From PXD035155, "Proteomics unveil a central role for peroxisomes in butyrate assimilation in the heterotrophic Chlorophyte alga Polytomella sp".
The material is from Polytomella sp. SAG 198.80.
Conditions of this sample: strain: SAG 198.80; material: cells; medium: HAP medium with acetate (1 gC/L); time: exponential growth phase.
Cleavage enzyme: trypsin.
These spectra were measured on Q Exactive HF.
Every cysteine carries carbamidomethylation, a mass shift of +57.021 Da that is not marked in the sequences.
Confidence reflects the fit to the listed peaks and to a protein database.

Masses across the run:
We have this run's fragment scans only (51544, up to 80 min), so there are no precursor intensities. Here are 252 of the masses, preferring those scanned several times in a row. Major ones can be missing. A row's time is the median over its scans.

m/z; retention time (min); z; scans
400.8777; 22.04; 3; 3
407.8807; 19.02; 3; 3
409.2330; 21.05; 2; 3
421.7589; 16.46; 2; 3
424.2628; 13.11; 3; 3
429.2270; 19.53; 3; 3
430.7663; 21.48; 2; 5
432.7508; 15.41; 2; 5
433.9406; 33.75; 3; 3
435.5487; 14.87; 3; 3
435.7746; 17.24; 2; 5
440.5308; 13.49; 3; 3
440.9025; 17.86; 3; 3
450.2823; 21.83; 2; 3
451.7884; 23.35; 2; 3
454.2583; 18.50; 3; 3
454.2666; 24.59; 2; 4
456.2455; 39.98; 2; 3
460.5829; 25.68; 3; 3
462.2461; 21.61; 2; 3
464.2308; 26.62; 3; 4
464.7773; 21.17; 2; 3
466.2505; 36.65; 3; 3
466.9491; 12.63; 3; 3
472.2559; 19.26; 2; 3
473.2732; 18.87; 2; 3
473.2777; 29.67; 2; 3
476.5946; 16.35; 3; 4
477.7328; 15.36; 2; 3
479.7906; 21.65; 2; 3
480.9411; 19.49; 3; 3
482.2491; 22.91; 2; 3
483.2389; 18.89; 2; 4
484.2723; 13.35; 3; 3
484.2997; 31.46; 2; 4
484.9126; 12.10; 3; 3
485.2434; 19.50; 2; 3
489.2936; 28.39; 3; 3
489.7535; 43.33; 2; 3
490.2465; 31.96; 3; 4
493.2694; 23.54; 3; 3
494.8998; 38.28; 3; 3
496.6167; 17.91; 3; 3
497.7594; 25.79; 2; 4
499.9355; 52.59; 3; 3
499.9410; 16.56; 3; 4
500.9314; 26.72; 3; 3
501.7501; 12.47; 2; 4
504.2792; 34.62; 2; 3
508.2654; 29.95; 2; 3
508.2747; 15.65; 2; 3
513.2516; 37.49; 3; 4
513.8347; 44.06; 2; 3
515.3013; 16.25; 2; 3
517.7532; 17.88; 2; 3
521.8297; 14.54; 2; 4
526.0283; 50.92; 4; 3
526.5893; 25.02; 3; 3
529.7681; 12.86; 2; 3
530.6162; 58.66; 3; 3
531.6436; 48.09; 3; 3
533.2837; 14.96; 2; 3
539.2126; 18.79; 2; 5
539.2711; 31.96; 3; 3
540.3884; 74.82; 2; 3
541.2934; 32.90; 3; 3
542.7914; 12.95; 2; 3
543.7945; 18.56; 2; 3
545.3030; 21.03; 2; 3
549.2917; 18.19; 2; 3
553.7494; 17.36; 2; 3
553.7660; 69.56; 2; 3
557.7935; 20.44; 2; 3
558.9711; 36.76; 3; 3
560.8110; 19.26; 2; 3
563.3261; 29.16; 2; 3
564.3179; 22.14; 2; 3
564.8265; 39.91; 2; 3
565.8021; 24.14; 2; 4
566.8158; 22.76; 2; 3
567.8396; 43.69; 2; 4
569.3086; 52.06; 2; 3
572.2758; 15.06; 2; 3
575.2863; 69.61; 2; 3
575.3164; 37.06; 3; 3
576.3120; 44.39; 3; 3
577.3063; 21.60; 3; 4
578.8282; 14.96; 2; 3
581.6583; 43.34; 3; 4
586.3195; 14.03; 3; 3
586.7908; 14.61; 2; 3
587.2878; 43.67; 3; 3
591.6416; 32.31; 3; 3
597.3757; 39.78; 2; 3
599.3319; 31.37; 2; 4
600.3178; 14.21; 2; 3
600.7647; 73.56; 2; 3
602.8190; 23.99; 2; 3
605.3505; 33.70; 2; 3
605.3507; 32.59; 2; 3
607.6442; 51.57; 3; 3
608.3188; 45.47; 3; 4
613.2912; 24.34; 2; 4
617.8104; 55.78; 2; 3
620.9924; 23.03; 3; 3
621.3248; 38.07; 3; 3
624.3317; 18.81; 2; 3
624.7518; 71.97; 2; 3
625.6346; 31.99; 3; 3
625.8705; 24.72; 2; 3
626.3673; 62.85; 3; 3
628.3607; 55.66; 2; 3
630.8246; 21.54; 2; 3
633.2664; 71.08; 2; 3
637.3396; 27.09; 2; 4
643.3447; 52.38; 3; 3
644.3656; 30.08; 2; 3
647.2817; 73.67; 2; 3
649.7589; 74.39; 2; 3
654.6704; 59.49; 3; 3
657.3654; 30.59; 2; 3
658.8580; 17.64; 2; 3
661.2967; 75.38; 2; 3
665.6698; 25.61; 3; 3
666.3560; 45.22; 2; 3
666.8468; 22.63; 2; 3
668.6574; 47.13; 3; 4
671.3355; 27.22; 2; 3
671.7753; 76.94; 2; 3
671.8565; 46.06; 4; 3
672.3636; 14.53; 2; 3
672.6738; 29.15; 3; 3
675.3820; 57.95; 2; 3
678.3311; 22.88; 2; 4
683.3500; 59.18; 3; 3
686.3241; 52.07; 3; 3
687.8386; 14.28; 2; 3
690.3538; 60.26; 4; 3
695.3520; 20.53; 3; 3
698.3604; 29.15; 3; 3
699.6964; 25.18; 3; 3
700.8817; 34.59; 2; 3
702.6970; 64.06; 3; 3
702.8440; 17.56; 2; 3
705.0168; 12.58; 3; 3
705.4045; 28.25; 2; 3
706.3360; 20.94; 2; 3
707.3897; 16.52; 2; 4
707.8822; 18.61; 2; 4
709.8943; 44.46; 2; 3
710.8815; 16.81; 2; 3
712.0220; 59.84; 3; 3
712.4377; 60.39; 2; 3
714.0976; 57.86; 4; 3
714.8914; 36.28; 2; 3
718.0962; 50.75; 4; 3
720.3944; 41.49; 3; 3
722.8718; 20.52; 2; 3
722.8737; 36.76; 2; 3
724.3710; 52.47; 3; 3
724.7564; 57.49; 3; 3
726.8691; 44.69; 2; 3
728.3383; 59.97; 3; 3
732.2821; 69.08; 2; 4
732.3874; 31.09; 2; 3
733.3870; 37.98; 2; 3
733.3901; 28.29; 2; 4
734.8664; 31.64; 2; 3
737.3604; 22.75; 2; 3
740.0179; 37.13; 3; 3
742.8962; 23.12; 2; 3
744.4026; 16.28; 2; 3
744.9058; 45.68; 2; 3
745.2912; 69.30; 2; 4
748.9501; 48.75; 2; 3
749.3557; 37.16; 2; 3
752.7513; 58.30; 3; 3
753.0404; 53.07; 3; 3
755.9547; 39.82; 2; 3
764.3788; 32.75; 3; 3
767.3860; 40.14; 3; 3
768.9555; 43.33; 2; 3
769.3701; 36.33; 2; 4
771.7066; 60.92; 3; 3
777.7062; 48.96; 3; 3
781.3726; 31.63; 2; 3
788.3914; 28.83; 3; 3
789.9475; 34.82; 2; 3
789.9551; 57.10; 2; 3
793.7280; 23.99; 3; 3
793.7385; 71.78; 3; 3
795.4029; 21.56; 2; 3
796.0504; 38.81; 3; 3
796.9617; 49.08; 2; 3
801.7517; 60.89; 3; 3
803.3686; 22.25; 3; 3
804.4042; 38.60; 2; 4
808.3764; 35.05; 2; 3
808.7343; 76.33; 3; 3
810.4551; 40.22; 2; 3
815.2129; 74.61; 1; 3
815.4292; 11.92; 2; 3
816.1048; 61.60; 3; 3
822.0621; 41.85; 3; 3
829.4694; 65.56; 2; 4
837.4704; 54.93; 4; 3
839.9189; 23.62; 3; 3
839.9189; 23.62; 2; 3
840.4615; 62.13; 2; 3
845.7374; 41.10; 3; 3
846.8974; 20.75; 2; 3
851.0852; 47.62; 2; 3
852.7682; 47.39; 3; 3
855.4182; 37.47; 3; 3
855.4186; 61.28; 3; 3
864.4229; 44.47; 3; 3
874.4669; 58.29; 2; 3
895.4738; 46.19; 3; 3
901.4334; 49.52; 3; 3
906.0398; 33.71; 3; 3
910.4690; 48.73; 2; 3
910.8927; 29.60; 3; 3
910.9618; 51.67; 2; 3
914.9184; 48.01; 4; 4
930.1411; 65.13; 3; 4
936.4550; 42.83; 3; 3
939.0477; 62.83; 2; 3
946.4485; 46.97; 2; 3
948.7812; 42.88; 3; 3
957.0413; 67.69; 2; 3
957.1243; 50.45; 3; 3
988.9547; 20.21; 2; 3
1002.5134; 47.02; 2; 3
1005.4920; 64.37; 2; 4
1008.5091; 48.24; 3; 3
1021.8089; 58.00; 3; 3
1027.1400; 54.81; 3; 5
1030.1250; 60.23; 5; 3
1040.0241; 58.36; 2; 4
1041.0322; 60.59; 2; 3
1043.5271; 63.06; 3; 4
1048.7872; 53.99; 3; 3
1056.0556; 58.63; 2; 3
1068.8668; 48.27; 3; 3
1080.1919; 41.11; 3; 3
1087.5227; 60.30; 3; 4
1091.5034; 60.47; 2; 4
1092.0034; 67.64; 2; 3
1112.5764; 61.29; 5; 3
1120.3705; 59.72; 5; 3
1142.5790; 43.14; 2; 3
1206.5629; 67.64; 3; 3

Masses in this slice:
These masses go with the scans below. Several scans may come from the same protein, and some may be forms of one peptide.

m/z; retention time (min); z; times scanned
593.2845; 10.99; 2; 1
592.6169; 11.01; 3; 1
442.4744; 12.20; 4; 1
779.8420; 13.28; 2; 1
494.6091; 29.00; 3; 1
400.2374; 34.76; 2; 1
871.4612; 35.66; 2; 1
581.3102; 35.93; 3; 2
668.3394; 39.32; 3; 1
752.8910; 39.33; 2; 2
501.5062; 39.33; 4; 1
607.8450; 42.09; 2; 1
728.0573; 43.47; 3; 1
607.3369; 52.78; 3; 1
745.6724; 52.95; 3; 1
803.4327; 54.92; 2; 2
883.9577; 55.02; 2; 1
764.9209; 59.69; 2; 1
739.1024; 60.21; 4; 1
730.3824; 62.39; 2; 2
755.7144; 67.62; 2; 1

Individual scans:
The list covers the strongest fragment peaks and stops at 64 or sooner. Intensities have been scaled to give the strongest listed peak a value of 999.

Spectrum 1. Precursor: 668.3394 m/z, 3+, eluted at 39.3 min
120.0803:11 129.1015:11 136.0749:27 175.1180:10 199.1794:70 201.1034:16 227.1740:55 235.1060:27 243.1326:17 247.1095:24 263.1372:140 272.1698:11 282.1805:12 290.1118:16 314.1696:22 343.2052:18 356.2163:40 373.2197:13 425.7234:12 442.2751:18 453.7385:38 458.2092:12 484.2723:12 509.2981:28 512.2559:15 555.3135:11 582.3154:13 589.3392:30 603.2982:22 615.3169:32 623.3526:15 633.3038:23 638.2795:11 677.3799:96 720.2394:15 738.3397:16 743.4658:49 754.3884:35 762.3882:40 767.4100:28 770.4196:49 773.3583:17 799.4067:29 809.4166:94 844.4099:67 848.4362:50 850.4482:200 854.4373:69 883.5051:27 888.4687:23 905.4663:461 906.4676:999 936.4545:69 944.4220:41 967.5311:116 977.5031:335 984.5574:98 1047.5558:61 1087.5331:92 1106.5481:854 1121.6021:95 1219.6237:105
Fragment ions: 175.1180 -> y1 | 373.2197 -> y3 | 623.3526 -> y5 | 770.4196 -> y6 | 883.5051 -> y7 | 984.5574 -> y8 | 1121.6021 -> y9 | 848.4362 -> y14++ | 967.5311 -> y8-NH3 | 484.2723 -> y8-NH3++ | 754.3884 -> y12-H2O++ | 290.1118 -> b3-H2O | 120.0803 -> immonium F | 136.0749 -> immonium Y
Possible peptides:
* GSYVAQFEHTLFLHPTR	0.90

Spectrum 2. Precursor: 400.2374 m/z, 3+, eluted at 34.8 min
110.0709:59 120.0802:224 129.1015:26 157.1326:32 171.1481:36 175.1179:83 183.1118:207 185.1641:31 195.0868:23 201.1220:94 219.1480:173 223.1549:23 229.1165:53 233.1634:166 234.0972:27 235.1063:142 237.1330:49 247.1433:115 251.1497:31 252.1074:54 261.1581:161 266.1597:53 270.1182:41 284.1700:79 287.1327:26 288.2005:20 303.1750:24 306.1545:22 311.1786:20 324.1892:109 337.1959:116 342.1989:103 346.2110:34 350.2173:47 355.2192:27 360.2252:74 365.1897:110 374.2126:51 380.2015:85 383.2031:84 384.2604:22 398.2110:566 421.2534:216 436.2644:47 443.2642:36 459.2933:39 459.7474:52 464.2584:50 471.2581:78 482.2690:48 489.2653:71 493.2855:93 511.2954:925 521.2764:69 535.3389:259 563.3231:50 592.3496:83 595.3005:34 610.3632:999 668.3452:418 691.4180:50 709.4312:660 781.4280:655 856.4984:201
Fragment ions: -
Possible peptides: no peptide assigned

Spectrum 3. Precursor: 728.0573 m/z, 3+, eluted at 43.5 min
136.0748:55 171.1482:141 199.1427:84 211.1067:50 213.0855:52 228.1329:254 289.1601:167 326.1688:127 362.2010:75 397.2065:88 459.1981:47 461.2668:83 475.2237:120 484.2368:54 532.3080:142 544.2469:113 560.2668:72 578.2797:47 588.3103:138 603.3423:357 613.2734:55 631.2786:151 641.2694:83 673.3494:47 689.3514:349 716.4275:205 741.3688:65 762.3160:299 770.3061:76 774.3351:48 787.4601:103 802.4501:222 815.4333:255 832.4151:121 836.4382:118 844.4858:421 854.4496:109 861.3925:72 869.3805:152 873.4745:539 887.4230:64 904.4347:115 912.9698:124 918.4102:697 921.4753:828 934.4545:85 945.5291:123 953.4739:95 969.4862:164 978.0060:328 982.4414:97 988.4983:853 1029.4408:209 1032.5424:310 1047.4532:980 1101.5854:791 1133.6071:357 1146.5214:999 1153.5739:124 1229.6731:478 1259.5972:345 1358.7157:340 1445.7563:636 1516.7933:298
Fragment ions: 289.1601 -> y2 | 475.2237 -> y4 | 588.3103 -> y5 | 689.3514 -> y6 | 802.4501 -> y7 | 873.4745 -> y8 | 988.4983 -> y9 | 1101.5854 -> y10 | 1229.6731 -> y11 | 1358.7157 -> y12 | 1445.7563 -> y13 | 1516.7933 -> y14 | 815.4333 -> y15++ | 921.4753 -> y17++ | 978.0060 -> y18++ | 228.1329 -> b2 | 953.4739 -> b9 | 912.9698 -> y17-NH3++ | 211.1067 -> b2-NH3 | 213.0855 -> PD internal | 326.1688 -> LPD internal | 397.2065 -> PDLA internal | 484.2368 -> PDLAS internal
Possible peptides:
* VQLPDLASEKLDALTIADNR	0.99
Further peaks fit a co-eluting peptide: VVESYGCQLVEGVMSHEMK, charge 3, m/z 728.00; its peaks: 199.1427 -> b2 | 578.2797 -> b5 | 631.2786 -> y5 | 861.3925 -> y7 | 918.4102 -> y8 | 1047.4532 -> y9 | 1146.5214 -> y10 | 1259.5972 -> y11

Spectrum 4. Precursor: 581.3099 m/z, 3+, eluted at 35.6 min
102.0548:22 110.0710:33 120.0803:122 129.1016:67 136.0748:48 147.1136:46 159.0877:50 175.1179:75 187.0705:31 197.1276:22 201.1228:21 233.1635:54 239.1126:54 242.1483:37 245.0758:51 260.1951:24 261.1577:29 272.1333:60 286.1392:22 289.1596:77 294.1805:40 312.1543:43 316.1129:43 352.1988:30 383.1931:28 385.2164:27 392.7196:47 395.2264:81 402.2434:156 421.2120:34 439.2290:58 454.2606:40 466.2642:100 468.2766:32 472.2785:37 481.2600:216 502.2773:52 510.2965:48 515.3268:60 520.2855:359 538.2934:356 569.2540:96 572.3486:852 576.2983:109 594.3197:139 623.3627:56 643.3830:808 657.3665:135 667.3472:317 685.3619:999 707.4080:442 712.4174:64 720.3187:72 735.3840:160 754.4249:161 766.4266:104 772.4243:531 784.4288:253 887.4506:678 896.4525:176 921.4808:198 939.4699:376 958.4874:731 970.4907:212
Fragment ions: 175.1179 -> y1 | 289.1596 -> y2 | 402.2434 -> y3 | 515.3268 -> y4 | 572.3486 -> y5 | 643.3830 -> y6 | 772.4243 -> y7 | 887.4506 -> y8 | 958.4874 -> y9 | 239.1126 -> b2 | 352.1988 -> b3 | 439.2290 -> b4 | 538.2934 -> b5 | 685.3619 -> b6 | 784.4288 -> b7 | 392.7196 -> b7++ | 970.4907 -> b9 | 272.1333 -> y2-NH3 | 385.2164 -> y3-NH3 | 421.2120 -> b4-H2O | 520.2855 -> b5-H2O | 667.3472 -> b6-H2O | 766.4266 -> b7-H2O | 510.2965 -> a5 | 657.3665 -> a6 | 187.0705 -> AD internal | 201.1228 -> IS internal | 242.1483 -> AGL internal | 245.0758 -> DE internal | 286.1392 -> VAD internal | 316.1129 -> ADE internal | 102.0548 -> immonium E | 110.0710 -> immonium H | 120.0803 -> immonium F
Possible peptides:
* HTISVFVADEAGLLNR	0.99

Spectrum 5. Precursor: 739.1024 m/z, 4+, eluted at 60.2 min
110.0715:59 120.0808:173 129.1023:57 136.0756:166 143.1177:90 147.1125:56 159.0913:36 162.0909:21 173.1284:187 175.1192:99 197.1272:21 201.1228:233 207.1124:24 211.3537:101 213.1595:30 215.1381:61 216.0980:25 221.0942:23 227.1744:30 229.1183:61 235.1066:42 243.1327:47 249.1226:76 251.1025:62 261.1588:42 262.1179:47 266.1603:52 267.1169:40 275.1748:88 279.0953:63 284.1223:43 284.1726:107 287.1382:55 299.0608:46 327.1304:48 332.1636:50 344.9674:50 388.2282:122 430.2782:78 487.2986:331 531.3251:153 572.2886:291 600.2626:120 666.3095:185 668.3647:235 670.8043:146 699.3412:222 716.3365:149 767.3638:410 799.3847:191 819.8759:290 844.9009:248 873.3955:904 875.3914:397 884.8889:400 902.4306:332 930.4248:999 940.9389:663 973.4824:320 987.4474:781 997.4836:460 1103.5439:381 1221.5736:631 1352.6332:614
Fragment ions: 147.1125 -> y1 | 284.1726 -> y2 | 668.3647 -> y6 | 997.4836 -> y9 | 1221.5736 -> y11 | 1352.6332 -> y12 | 819.8759 -> y15++ | 940.9389 -> y17++ | 201.1228 -> b2 | 332.1636 -> b3 | 129.1023 -> y1-H2O | 266.1603 -> y2-H2O | 767.3638 -> y14-H2O++ | 875.3914 -> y16-H2O++ | 173.1284 -> a2 | 110.0715 -> immonium H | 120.0808 -> immonium F | 136.0756 -> immonium Y
Possible peptides:
* SLMYGFFNLLESQAMSHDVDAEALHK	0.90

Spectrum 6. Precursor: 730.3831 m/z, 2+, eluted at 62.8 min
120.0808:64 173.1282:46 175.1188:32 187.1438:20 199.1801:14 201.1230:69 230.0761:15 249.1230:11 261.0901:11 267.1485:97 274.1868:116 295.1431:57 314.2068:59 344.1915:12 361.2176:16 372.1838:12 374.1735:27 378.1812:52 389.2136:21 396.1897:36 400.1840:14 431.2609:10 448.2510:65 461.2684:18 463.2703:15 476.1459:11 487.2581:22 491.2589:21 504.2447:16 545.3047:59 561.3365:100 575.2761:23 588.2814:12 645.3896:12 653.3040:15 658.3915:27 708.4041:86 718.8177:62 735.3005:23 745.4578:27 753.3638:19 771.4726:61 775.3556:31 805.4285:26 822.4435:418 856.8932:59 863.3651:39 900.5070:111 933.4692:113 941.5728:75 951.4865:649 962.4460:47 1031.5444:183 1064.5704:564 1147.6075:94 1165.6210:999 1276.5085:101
Fragment ions: 175.1188 -> y1 | 274.1868 -> y2 | 361.2176 -> y3 | 448.2510 -> y4 | 561.3365 -> y5 | 708.4041 -> y6 | 822.4435 -> y7 | 951.4865 -> y8 | 1064.5704 -> y9 | 1165.6210 -> y10 | 295.1431 -> b2 | 396.1897 -> b3 | 344.1915 -> y3-NH3 | 933.4692 -> y8-H2O | 1147.6075 -> y10-H2O | 378.1812 -> b3-H2O | 491.2589 -> b4-H2O | 267.1485 -> a2 | 173.1282 -> LS-CO internal | 201.1230 -> LS internal | 249.1230 -> FT internal | 504.2447 -> LENF internal | 120.0808 -> immonium F
Possible peptides:
* FFTLENFLSSVR	0.99

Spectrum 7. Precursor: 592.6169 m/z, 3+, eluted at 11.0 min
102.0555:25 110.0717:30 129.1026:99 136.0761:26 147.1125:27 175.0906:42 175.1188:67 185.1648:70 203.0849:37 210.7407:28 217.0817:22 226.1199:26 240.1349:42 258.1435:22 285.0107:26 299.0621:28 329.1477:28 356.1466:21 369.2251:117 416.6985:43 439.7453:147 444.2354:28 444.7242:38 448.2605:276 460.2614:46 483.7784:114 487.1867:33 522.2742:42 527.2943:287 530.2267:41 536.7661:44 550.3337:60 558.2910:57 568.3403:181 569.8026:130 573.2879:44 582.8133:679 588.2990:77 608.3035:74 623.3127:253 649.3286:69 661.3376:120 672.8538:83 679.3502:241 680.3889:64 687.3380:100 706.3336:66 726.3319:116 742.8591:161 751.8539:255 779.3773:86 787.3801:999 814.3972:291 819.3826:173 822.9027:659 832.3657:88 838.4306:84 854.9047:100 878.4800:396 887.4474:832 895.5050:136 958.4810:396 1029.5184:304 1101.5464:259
Fragment ions: 175.1188 -> y1 | 460.2614 -> y3 | 416.6985 -> y6++ | 623.3127 -> y10++ | 687.3380 -> y11++ | 787.3801 -> y13++ | 822.9027 -> y14++ | 203.0849 -> b2 | 742.8591 -> y12-H2O++ | 175.0906 -> a2 | 329.1477 -> AEQ internal | 102.0555 -> immonium E
Possible peptides:
* MAAEQAVKDQEDRER	0.99

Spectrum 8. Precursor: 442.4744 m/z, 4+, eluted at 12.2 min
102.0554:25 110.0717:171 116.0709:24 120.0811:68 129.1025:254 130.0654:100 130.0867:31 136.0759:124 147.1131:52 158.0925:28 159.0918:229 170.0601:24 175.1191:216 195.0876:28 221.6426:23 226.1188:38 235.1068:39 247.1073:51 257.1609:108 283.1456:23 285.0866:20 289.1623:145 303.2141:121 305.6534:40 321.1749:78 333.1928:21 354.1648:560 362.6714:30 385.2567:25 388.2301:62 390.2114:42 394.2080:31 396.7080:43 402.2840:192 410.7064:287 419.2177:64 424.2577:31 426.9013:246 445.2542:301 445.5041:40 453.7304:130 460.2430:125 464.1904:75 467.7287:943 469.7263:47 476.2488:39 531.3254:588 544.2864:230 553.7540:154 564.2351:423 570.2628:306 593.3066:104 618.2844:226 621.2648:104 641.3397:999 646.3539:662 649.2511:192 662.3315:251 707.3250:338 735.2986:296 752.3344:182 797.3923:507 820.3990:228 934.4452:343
Fragment ions: 175.1191 -> y1 | 303.2141 -> y2 | 402.2840 -> y3 | 531.3254 -> y4 | 646.3539 -> y5 | 195.0876 -> b2 | 707.3250 -> b7 | 354.1648 -> b7++ | 820.3990 -> b8 | 410.7064 -> b8++ | 934.4452 -> b9 | 467.7287 -> b9++ | 618.2844 -> b11++ | 158.0925 -> y1-NH3 | 385.2567 -> y3-NH3 | 257.1609 -> y4-H2O++ | 102.0554 -> immonium E | 110.0717 -> immonium H | 159.0918 -> immonium W
Possible peptides:
* HGGRPSDLNWDEVKR selected as M+1	0.99

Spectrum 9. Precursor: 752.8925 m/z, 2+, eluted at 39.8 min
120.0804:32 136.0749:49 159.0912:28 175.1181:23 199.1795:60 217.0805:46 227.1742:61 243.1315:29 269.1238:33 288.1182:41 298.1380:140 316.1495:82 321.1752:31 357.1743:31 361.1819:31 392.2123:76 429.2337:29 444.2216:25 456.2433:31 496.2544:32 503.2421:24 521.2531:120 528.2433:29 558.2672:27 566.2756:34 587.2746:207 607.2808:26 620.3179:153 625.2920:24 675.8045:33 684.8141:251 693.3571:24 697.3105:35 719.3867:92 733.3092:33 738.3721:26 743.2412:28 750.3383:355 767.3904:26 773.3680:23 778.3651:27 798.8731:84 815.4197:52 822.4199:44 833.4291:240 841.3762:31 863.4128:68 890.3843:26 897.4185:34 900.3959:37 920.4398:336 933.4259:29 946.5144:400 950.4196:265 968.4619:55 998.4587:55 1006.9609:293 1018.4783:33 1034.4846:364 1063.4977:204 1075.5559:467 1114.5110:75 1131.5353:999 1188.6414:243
Fragment ions: 175.1181 -> y1 | 361.1819 -> y3 | 587.2746 -> y5 | 750.3383 -> y6 | 863.4128 -> y7 | 920.4398 -> y8 | 1034.4846 -> y9 | 1131.5353 -> y10 | 566.2756 -> y10++ | 227.1742 -> b2 | 733.3092 -> y6-NH3 | 1114.5110 -> y10-NH3 | 199.1795 -> a2 | 269.1238 -> PNG internal | 120.0804 -> immonium F | 136.0749 -> immonium Y
Possible peptides:
* LLFPNGIYPEGER	0.99

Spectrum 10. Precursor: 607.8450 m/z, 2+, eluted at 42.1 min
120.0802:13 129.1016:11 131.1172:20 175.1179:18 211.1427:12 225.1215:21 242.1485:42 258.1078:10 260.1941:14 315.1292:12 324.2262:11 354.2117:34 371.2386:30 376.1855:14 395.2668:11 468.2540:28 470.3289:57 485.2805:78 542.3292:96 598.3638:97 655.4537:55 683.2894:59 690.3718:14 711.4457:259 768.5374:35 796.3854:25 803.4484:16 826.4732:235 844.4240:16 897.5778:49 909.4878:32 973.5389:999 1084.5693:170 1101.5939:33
Fragment ions: 175.1179 -> y1 | 371.2386 -> y3 | 485.2805 -> y4 | 598.3638 -> y5 | 711.4457 -> y6 | 826.4732 -> y7 | 973.5389 -> y8 | 1101.5939 -> y9 | 242.1485 -> b2 | 354.2117 -> y3-NH3 | 468.2540 -> y4-NH3 | 1084.5693 -> y9-NH3 | 225.1215 -> b2-NH3 | 376.1855 -> FDL internal | 120.0802 -> immonium F
Possible peptides:
* LQFDLINPVR	0.99

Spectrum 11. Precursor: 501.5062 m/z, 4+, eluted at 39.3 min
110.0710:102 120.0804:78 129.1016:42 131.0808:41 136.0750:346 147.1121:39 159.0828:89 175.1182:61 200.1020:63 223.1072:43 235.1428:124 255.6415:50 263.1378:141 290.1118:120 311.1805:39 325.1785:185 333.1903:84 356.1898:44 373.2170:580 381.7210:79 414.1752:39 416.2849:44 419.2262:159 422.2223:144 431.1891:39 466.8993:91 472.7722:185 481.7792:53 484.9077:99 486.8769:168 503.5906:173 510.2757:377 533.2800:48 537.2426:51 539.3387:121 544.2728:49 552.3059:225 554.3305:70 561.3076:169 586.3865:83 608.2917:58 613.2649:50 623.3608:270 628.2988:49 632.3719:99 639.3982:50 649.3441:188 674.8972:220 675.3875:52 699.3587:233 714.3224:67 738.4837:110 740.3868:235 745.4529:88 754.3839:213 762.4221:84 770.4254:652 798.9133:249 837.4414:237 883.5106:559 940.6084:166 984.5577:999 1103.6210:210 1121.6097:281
The same neutral mass as scan 1, at another charge and at about the same time. The peaks in common include that scan's y1, y3, y5, y6, y7, y8 and y9.
Fragment ions: 175.1182 -> y1 | 373.2170 -> y3 | 510.2757 -> y4 | 255.6415 -> y4++ | 623.3608 -> y5 | 770.4254 -> y6 | 883.5106 -> y7 | 984.5577 -> y8 | 1121.6097 -> y9 | 561.3076 -> y9++ | 699.3587 -> y11++ | 798.9133 -> y13++ | 544.2728 -> b14+++ | 356.1898 -> y3-NH3 | 552.3059 -> y9-H2O++ | 754.3839 -> y12-H2O++ | 290.1118 -> b3-H2O | 608.2917 -> b11-H2O++ | 200.1020 -> AQ internal | 235.1428 -> YV-CO internal | 263.1378 -> YV internal | 414.1752 -> FEH internal | 110.0710 -> immonium H | 120.0804 -> immonium F | 136.0750 -> immonium Y
Possible peptides:
* GSYVAQFEHTLFLHPTR	0.99

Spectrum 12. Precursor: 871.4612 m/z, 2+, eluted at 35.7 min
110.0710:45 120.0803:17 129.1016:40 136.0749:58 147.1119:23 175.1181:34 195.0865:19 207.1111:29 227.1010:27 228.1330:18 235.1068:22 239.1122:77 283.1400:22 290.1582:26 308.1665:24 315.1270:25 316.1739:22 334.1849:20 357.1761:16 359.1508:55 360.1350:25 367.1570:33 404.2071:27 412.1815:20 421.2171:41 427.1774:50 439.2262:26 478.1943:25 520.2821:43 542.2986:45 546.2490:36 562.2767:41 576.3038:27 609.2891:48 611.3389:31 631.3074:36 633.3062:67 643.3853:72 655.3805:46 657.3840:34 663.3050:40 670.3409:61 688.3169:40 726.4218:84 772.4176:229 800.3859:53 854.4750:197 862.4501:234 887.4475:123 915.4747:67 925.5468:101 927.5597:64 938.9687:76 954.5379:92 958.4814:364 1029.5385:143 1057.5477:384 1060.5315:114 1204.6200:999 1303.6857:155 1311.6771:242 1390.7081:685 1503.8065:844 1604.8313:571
The same neutral mass as scan 4, at another charge and at about the same time. Recurring here: that scan's b2, b4, y1, y6, y7, y8 and y9.
Fragment ions: 175.1181 -> y1 | 643.3853 -> y6 | 772.4176 -> y7 | 887.4475 -> y8 | 958.4814 -> y9 | 1057.5477 -> y10 | 1204.6200 -> y11 | 1303.6857 -> y12 | 1390.7081 -> y13 | 1503.8065 -> y14 | 1604.8313 -> y15 | 239.1122 -> b2 | 439.2262 -> b4 | 334.1849 -> b3-H2O | 421.2171 -> b4-H2O | 520.2821 -> b5-H2O | 862.4501 -> precursor-H2O++ | 228.1330 -> LN internal | 110.0710 -> immonium H | 120.0803 -> immonium F
Possible peptides:
* HTISVFVADEAGLLNR	0.99

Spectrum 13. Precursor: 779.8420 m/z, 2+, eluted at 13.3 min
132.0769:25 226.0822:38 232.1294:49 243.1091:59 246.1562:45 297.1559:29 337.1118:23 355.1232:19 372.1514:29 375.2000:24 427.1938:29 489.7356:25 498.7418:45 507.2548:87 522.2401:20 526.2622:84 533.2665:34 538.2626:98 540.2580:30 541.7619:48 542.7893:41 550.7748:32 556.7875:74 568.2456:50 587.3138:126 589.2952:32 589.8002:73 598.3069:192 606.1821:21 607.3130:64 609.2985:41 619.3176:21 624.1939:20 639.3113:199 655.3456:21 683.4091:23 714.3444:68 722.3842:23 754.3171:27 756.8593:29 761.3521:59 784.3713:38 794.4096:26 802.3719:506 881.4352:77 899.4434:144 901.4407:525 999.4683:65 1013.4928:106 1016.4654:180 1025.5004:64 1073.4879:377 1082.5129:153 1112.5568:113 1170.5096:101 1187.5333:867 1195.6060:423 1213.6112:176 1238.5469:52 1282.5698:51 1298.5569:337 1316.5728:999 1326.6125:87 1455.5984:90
Fragment ions: 246.1562 -> y2 | 375.2000 -> y3 | 538.2626 -> y4 | 639.3113 -> y5 | 802.3719 -> y6 | 901.4407 -> y7 | 1016.4654 -> y8 | 1073.4879 -> y9 | 1187.5333 -> y10 | 1316.5728 -> y11 | 243.1091 -> b2 | 372.1514 -> b3 | 1170.5096 -> y10-NH3 | 1298.5569 -> y11-H2O | 226.0822 -> b2-NH3 | 355.1232 -> b3-NH3
Possible peptides:
* NQENGDVYTYEAR	0.99

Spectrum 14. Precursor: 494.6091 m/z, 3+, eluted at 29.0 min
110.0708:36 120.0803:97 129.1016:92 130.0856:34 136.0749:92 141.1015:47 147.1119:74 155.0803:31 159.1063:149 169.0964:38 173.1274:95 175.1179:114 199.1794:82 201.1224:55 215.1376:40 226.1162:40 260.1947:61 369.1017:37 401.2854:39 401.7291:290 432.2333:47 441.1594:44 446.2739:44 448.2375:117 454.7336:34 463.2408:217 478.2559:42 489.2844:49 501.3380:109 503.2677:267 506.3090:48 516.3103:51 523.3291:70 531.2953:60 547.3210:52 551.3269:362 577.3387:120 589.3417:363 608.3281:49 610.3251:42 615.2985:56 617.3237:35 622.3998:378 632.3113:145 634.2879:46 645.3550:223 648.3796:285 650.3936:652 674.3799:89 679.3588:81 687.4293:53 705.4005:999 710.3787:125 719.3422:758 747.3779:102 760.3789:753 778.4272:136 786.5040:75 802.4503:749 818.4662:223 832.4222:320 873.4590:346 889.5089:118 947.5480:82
Fragment ions: 175.1179 -> y1 | 432.2333 -> y3 | 503.2677 -> y4 | 632.3113 -> y5 | 719.3422 -> y6 | 832.4222 -> y7 | 551.3269 -> b5 | 650.3936 -> b6 | 645.3550 -> b12-H2O++ | 523.3291 -> a5 | 622.3998 -> a6
Possible peptides:
* SRPPLVISEAAWR	0.98

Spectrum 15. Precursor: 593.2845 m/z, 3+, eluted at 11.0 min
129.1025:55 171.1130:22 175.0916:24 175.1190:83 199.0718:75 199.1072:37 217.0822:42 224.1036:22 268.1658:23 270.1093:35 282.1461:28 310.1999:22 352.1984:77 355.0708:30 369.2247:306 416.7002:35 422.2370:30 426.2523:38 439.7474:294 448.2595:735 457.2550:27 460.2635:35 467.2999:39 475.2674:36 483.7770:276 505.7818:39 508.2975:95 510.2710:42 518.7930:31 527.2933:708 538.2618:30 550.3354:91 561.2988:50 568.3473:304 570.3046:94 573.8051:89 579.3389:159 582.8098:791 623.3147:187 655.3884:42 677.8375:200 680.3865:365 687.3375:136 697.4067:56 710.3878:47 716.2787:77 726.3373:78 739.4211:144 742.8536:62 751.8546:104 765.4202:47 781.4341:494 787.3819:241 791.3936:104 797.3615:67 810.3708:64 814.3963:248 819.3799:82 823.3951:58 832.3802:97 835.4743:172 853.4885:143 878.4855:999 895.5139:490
Fragment ions: 175.1190 -> y1 | 460.2635 -> y3 | 832.3802 -> y6 | 416.7002 -> y6++ | 538.2618 -> y8++ | 623.3147 -> y10++ | 687.3375 -> y11++ | 751.8546 -> y12++ | 787.3819 -> y13++ | 742.8536 -> y12-H2O++ | 175.0916 -> a2
Possible peptides:
* MAAEQAVKDQEDRER selected as M+2	0.90

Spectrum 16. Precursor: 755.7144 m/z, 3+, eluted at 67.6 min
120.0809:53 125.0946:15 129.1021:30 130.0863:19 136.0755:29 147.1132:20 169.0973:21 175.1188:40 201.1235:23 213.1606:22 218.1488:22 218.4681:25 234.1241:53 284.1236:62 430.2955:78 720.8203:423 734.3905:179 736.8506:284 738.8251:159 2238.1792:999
Fragment ions: -
Possible peptides: none found

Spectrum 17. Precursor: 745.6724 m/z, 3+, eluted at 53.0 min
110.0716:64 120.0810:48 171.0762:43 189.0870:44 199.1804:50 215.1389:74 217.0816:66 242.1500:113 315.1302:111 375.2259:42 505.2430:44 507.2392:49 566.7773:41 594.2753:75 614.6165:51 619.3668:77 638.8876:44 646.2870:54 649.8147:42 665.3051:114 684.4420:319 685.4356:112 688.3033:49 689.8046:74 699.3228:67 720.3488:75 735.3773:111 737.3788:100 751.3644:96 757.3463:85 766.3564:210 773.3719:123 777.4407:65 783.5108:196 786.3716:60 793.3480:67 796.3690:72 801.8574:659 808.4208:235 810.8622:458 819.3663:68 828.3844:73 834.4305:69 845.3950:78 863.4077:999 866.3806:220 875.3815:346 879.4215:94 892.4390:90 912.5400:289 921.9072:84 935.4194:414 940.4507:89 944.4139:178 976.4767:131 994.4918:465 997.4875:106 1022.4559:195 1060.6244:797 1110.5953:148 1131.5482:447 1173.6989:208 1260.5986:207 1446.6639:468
Fragment ions: 375.2259 -> y3 | 737.3788 -> y6 | 808.4208 -> y7 | 994.4918 -> y8 | 1131.5482 -> y9 | 1260.5986 -> y10 | 1446.6639 -> y11 | 773.3719 -> y12++ | 217.0816 -> b2 | 720.3488 -> y6-NH3 | 976.4767 -> y8-H2O | 879.4215 -> y14-H2O++ | 189.0870 -> a2 | 110.0716 -> immonium H | 120.0810 -> immonium F
Possible peptides:
* TDDGAETVWEHWATNFVEK	0.99

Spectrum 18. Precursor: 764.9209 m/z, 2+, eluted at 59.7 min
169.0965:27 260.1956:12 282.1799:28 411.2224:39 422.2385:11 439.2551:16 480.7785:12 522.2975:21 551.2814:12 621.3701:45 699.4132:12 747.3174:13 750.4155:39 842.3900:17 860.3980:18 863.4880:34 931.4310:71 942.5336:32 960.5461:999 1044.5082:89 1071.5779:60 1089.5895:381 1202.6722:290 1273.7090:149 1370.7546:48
Fragment ions: 522.2975 -> y4 | 621.3701 -> y5 | 750.4155 -> y6 | 863.4880 -> y7 | 960.5461 -> y8 | 480.7785 -> y8++ | 1089.5895 -> y9 | 1202.6722 -> y10 | 1273.7090 -> y11 | 1370.7546 -> y12 | 942.5336 -> y8-H2O | 1071.5779 -> y9-H2O | 422.2385 -> b5-H2O | 551.2814 -> b6-H2O | 169.0965 -> PA internal | 282.1799 -> PAL internal | 411.2224 -> PALE internal | 439.2551 -> PLEV internal
Possible peptides:
* GTPALEPLEVIFSR	0.99

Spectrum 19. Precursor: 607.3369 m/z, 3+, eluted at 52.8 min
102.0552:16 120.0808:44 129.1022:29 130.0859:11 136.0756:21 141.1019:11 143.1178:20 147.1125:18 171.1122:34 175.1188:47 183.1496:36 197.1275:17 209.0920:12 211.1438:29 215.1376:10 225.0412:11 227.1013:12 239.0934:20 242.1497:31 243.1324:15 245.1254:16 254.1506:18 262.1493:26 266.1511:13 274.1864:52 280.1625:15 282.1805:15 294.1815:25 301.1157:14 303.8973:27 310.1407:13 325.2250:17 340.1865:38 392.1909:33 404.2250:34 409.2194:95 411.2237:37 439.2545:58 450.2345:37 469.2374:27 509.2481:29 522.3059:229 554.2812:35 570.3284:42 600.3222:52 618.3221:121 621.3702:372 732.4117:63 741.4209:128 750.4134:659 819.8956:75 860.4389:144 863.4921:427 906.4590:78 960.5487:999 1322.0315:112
Compared with scan 18, the neutral mass is about 291.16 Da heavier. Shared peaks include that scan's y4, y5, y6, y7 and y8.
Fragment ions: 175.1188 -> y1 | 262.1493 -> y2 | 409.2194 -> y3 | 522.3059 -> y4 | 621.3702 -> y5 | 750.4134 -> y6 | 863.4921 -> y7 | 960.5487 -> y8 | 450.2345 -> b4 | 618.3221 -> b6 | 860.4389 -> b8 | 600.3222 -> b11++ | 245.1254 -> y2-NH3 | 392.1909 -> y3-NH3 | 732.4117 -> y6-H2O | 183.1496 -> PL-CO internal | 209.0920 -> EP-H2O internal | 211.1438 -> PL internal | 215.1376 -> LE-CO internal | 227.1013 -> EP internal | 243.1324 -> LE internal | 282.1805 -> PAL internal | 340.1865 -> LEP internal | 411.2237 -> PALE internal | 439.2545 -> PLEV internal | 102.0552 -> immonium E | 120.0808 -> immonium F | 136.0756 -> immonium Y
Possible peptides:
* YKGTPALEPLEVIFSR	0.99

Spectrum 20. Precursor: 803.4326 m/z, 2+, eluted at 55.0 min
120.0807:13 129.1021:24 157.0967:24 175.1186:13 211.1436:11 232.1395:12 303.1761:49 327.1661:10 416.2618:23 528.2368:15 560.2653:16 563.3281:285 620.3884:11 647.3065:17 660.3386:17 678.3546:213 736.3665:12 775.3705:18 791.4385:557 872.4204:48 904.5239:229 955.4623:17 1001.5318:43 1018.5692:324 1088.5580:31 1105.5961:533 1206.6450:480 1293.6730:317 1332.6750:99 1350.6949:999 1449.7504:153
Fragment ions: 175.1186 -> y1 | 232.1395 -> y2 | 303.1761 -> y3 | 416.2618 -> y4 | 563.3281 -> y5 | 678.3546 -> y6 | 791.4385 -> y7 | 904.5239 -> y8 | 1018.5692 -> y9 | 1105.5961 -> y10 | 1206.6450 -> y11 | 1293.6730 -> y12 | 1350.6949 -> y13 | 157.0967 -> b2 | 660.3386 -> y6-H2O | 1001.5318 -> y9-NH3 | 1332.6750 -> y13-H2O | 129.1021 -> a2 | 120.0807 -> immonium F
Possible peptides:
* GVVGSTSNILDFIAGR	0.99

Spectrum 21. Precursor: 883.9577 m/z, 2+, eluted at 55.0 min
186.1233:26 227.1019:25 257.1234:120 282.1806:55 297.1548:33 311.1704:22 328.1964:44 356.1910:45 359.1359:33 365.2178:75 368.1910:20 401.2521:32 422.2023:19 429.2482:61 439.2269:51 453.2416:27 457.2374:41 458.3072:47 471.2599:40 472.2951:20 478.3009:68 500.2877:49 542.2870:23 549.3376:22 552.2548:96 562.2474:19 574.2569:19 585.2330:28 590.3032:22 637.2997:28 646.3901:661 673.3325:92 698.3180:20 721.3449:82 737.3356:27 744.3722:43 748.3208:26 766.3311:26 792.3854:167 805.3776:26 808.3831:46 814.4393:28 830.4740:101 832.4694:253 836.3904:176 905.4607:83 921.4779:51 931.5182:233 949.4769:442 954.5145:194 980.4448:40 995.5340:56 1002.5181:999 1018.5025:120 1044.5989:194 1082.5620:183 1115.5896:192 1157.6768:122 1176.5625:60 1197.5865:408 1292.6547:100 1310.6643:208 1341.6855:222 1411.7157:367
Fragment ions: 365.2178 -> y3 | 478.3009 -> y4 | 549.3376 -> y5 | 646.3901 -> y6 | 832.4694 -> y7 | 995.5340 -> y8 | 1082.5620 -> y9 | 1197.5865 -> y10 | 1310.6643 -> y11 | 1411.7157 -> y12 | 257.1234 -> b3 | 356.1910 -> b4 | 457.2374 -> b5 | 1292.6547 -> y11-H2O | 439.2269 -> b5-H2O | 328.1964 -> a4 | 282.1806 -> PAL internal | 429.2482 -> PALF internal | 500.2877 -> PALFA internal
Possible peptides:
* AANVTIDSYWPALFAK	0.99

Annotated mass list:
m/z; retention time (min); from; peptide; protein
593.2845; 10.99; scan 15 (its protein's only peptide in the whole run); MAAEQAVKDQEDRER selected as M+2; Cilia- and flagella-associated protein 53 (A0A7S0V1K5) (rests on one peptide)
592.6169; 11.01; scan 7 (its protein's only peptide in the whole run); MAAEQAVKDQEDRER; Cilia- and flagella-associated protein 53 (A0A7S0V1K5) (rests on one peptide)
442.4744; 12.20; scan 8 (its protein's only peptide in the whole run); HGGRPSDLNWDEVKR selected as M+1; Uncharacterized protein (A0A7S0ULL8) (rests on one peptide)
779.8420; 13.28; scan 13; NQENGDVYTYEAR; Uncharacterized protein (A0A7S0V8A8)
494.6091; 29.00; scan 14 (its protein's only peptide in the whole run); SRPPLVISEAAWR; Nucleoporin Nup54 alpha-helical domain-containing protein (A0A7S0UZX2) (rests on one peptide)
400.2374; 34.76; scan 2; no label; -
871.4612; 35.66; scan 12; HTISVFVADEAGLLNR; Uncharacterized protein (A0A7S0V8A8)
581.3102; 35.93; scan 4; HTISVFVADEAGLLNR; Uncharacterized protein (A0A7S0V8A8)
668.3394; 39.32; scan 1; GSYVAQFEHTLFLHPTR; Methionine aminopeptidase 2 (A0A7S0YJQ9)
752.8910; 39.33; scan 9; LLFPNGIYPEGER; Methionine aminopeptidase 2 (A0A7S0YJQ9)
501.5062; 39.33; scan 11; GSYVAQFEHTLFLHPTR; Methionine aminopeptidase 2 (A0A7S0YJQ9)
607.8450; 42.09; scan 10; LQFDLINPVR; Methionine aminopeptidase 2 (A0A7S0YJQ9)
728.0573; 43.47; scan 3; VQLPDLASEKLDALTIADNR; Small ribosomal subunit protein uS9c (A0A7S0V1V1)
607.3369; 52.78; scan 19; YKGTPALEPLEVIFSR; Small ribosomal subunit protein uS9c (A0A7S0V1V1)
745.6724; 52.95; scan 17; TDDGAETVWEHWATNFVEK; Small ribosomal subunit protein uS9c (A0A7S0V1V1)
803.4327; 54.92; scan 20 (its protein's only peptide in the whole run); GVVGSTSNILDFIAGR; quinolinate synthase (A0A7S0VII0) (rests on one peptide)
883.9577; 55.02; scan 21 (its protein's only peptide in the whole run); AANVTIDSYWPALFAK; 60S acidic ribosomal protein P1 (A0A7S0VDF7) (rests on one peptide)
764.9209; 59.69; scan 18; GTPALEPLEVIFSR; Small ribosomal subunit protein uS9c (A0A7S0V1V1)
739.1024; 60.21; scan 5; SLMYGFFNLLESQAMSHDVDAEALHK; Small ribosomal subunit protein uS9c (A0A7S0V1V1)
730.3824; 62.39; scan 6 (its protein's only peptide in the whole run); FFTLENFLSSVR; Uncharacterized protein (A0A7S0ULL8) (rests on one peptide)
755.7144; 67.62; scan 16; no label; -

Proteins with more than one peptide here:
- Scans 1, 9, 10 and 11: 3 peptides of Methionine aminopeptidase 2 (PPAR00522_LOCUS16391, A0A7S0YJQ9, Polytomella parva). These scans cover residues 126-138, 160-169 and 451-467 of its 477 residues.
- Scans 3, 5, 17, 18 and 19: 5 peptides of Small ribosomal subunit protein uS9c (PPAR00522_LOCUS11682, A0A7S0V1V1, Polytomella parva). These scans cover residues 157-217 and 341-360 of its 381 residues.
- Scans 4, 12 and 13: 2 peptides of Uncharacterized protein (PPAR00522_LOCUS12960, A0A7S0V8A8, Polytomella parva). These scans cover residues 63-75 and 84-99 of its 101 residues.
- Scans 6 and 8: 2 peptides of Uncharacterized protein (PPAR00522_LOCUS2135, A0A7S0ULL8, Polytomella parva). These scans cover residues 114-125 and 251-265 of its 321 residues.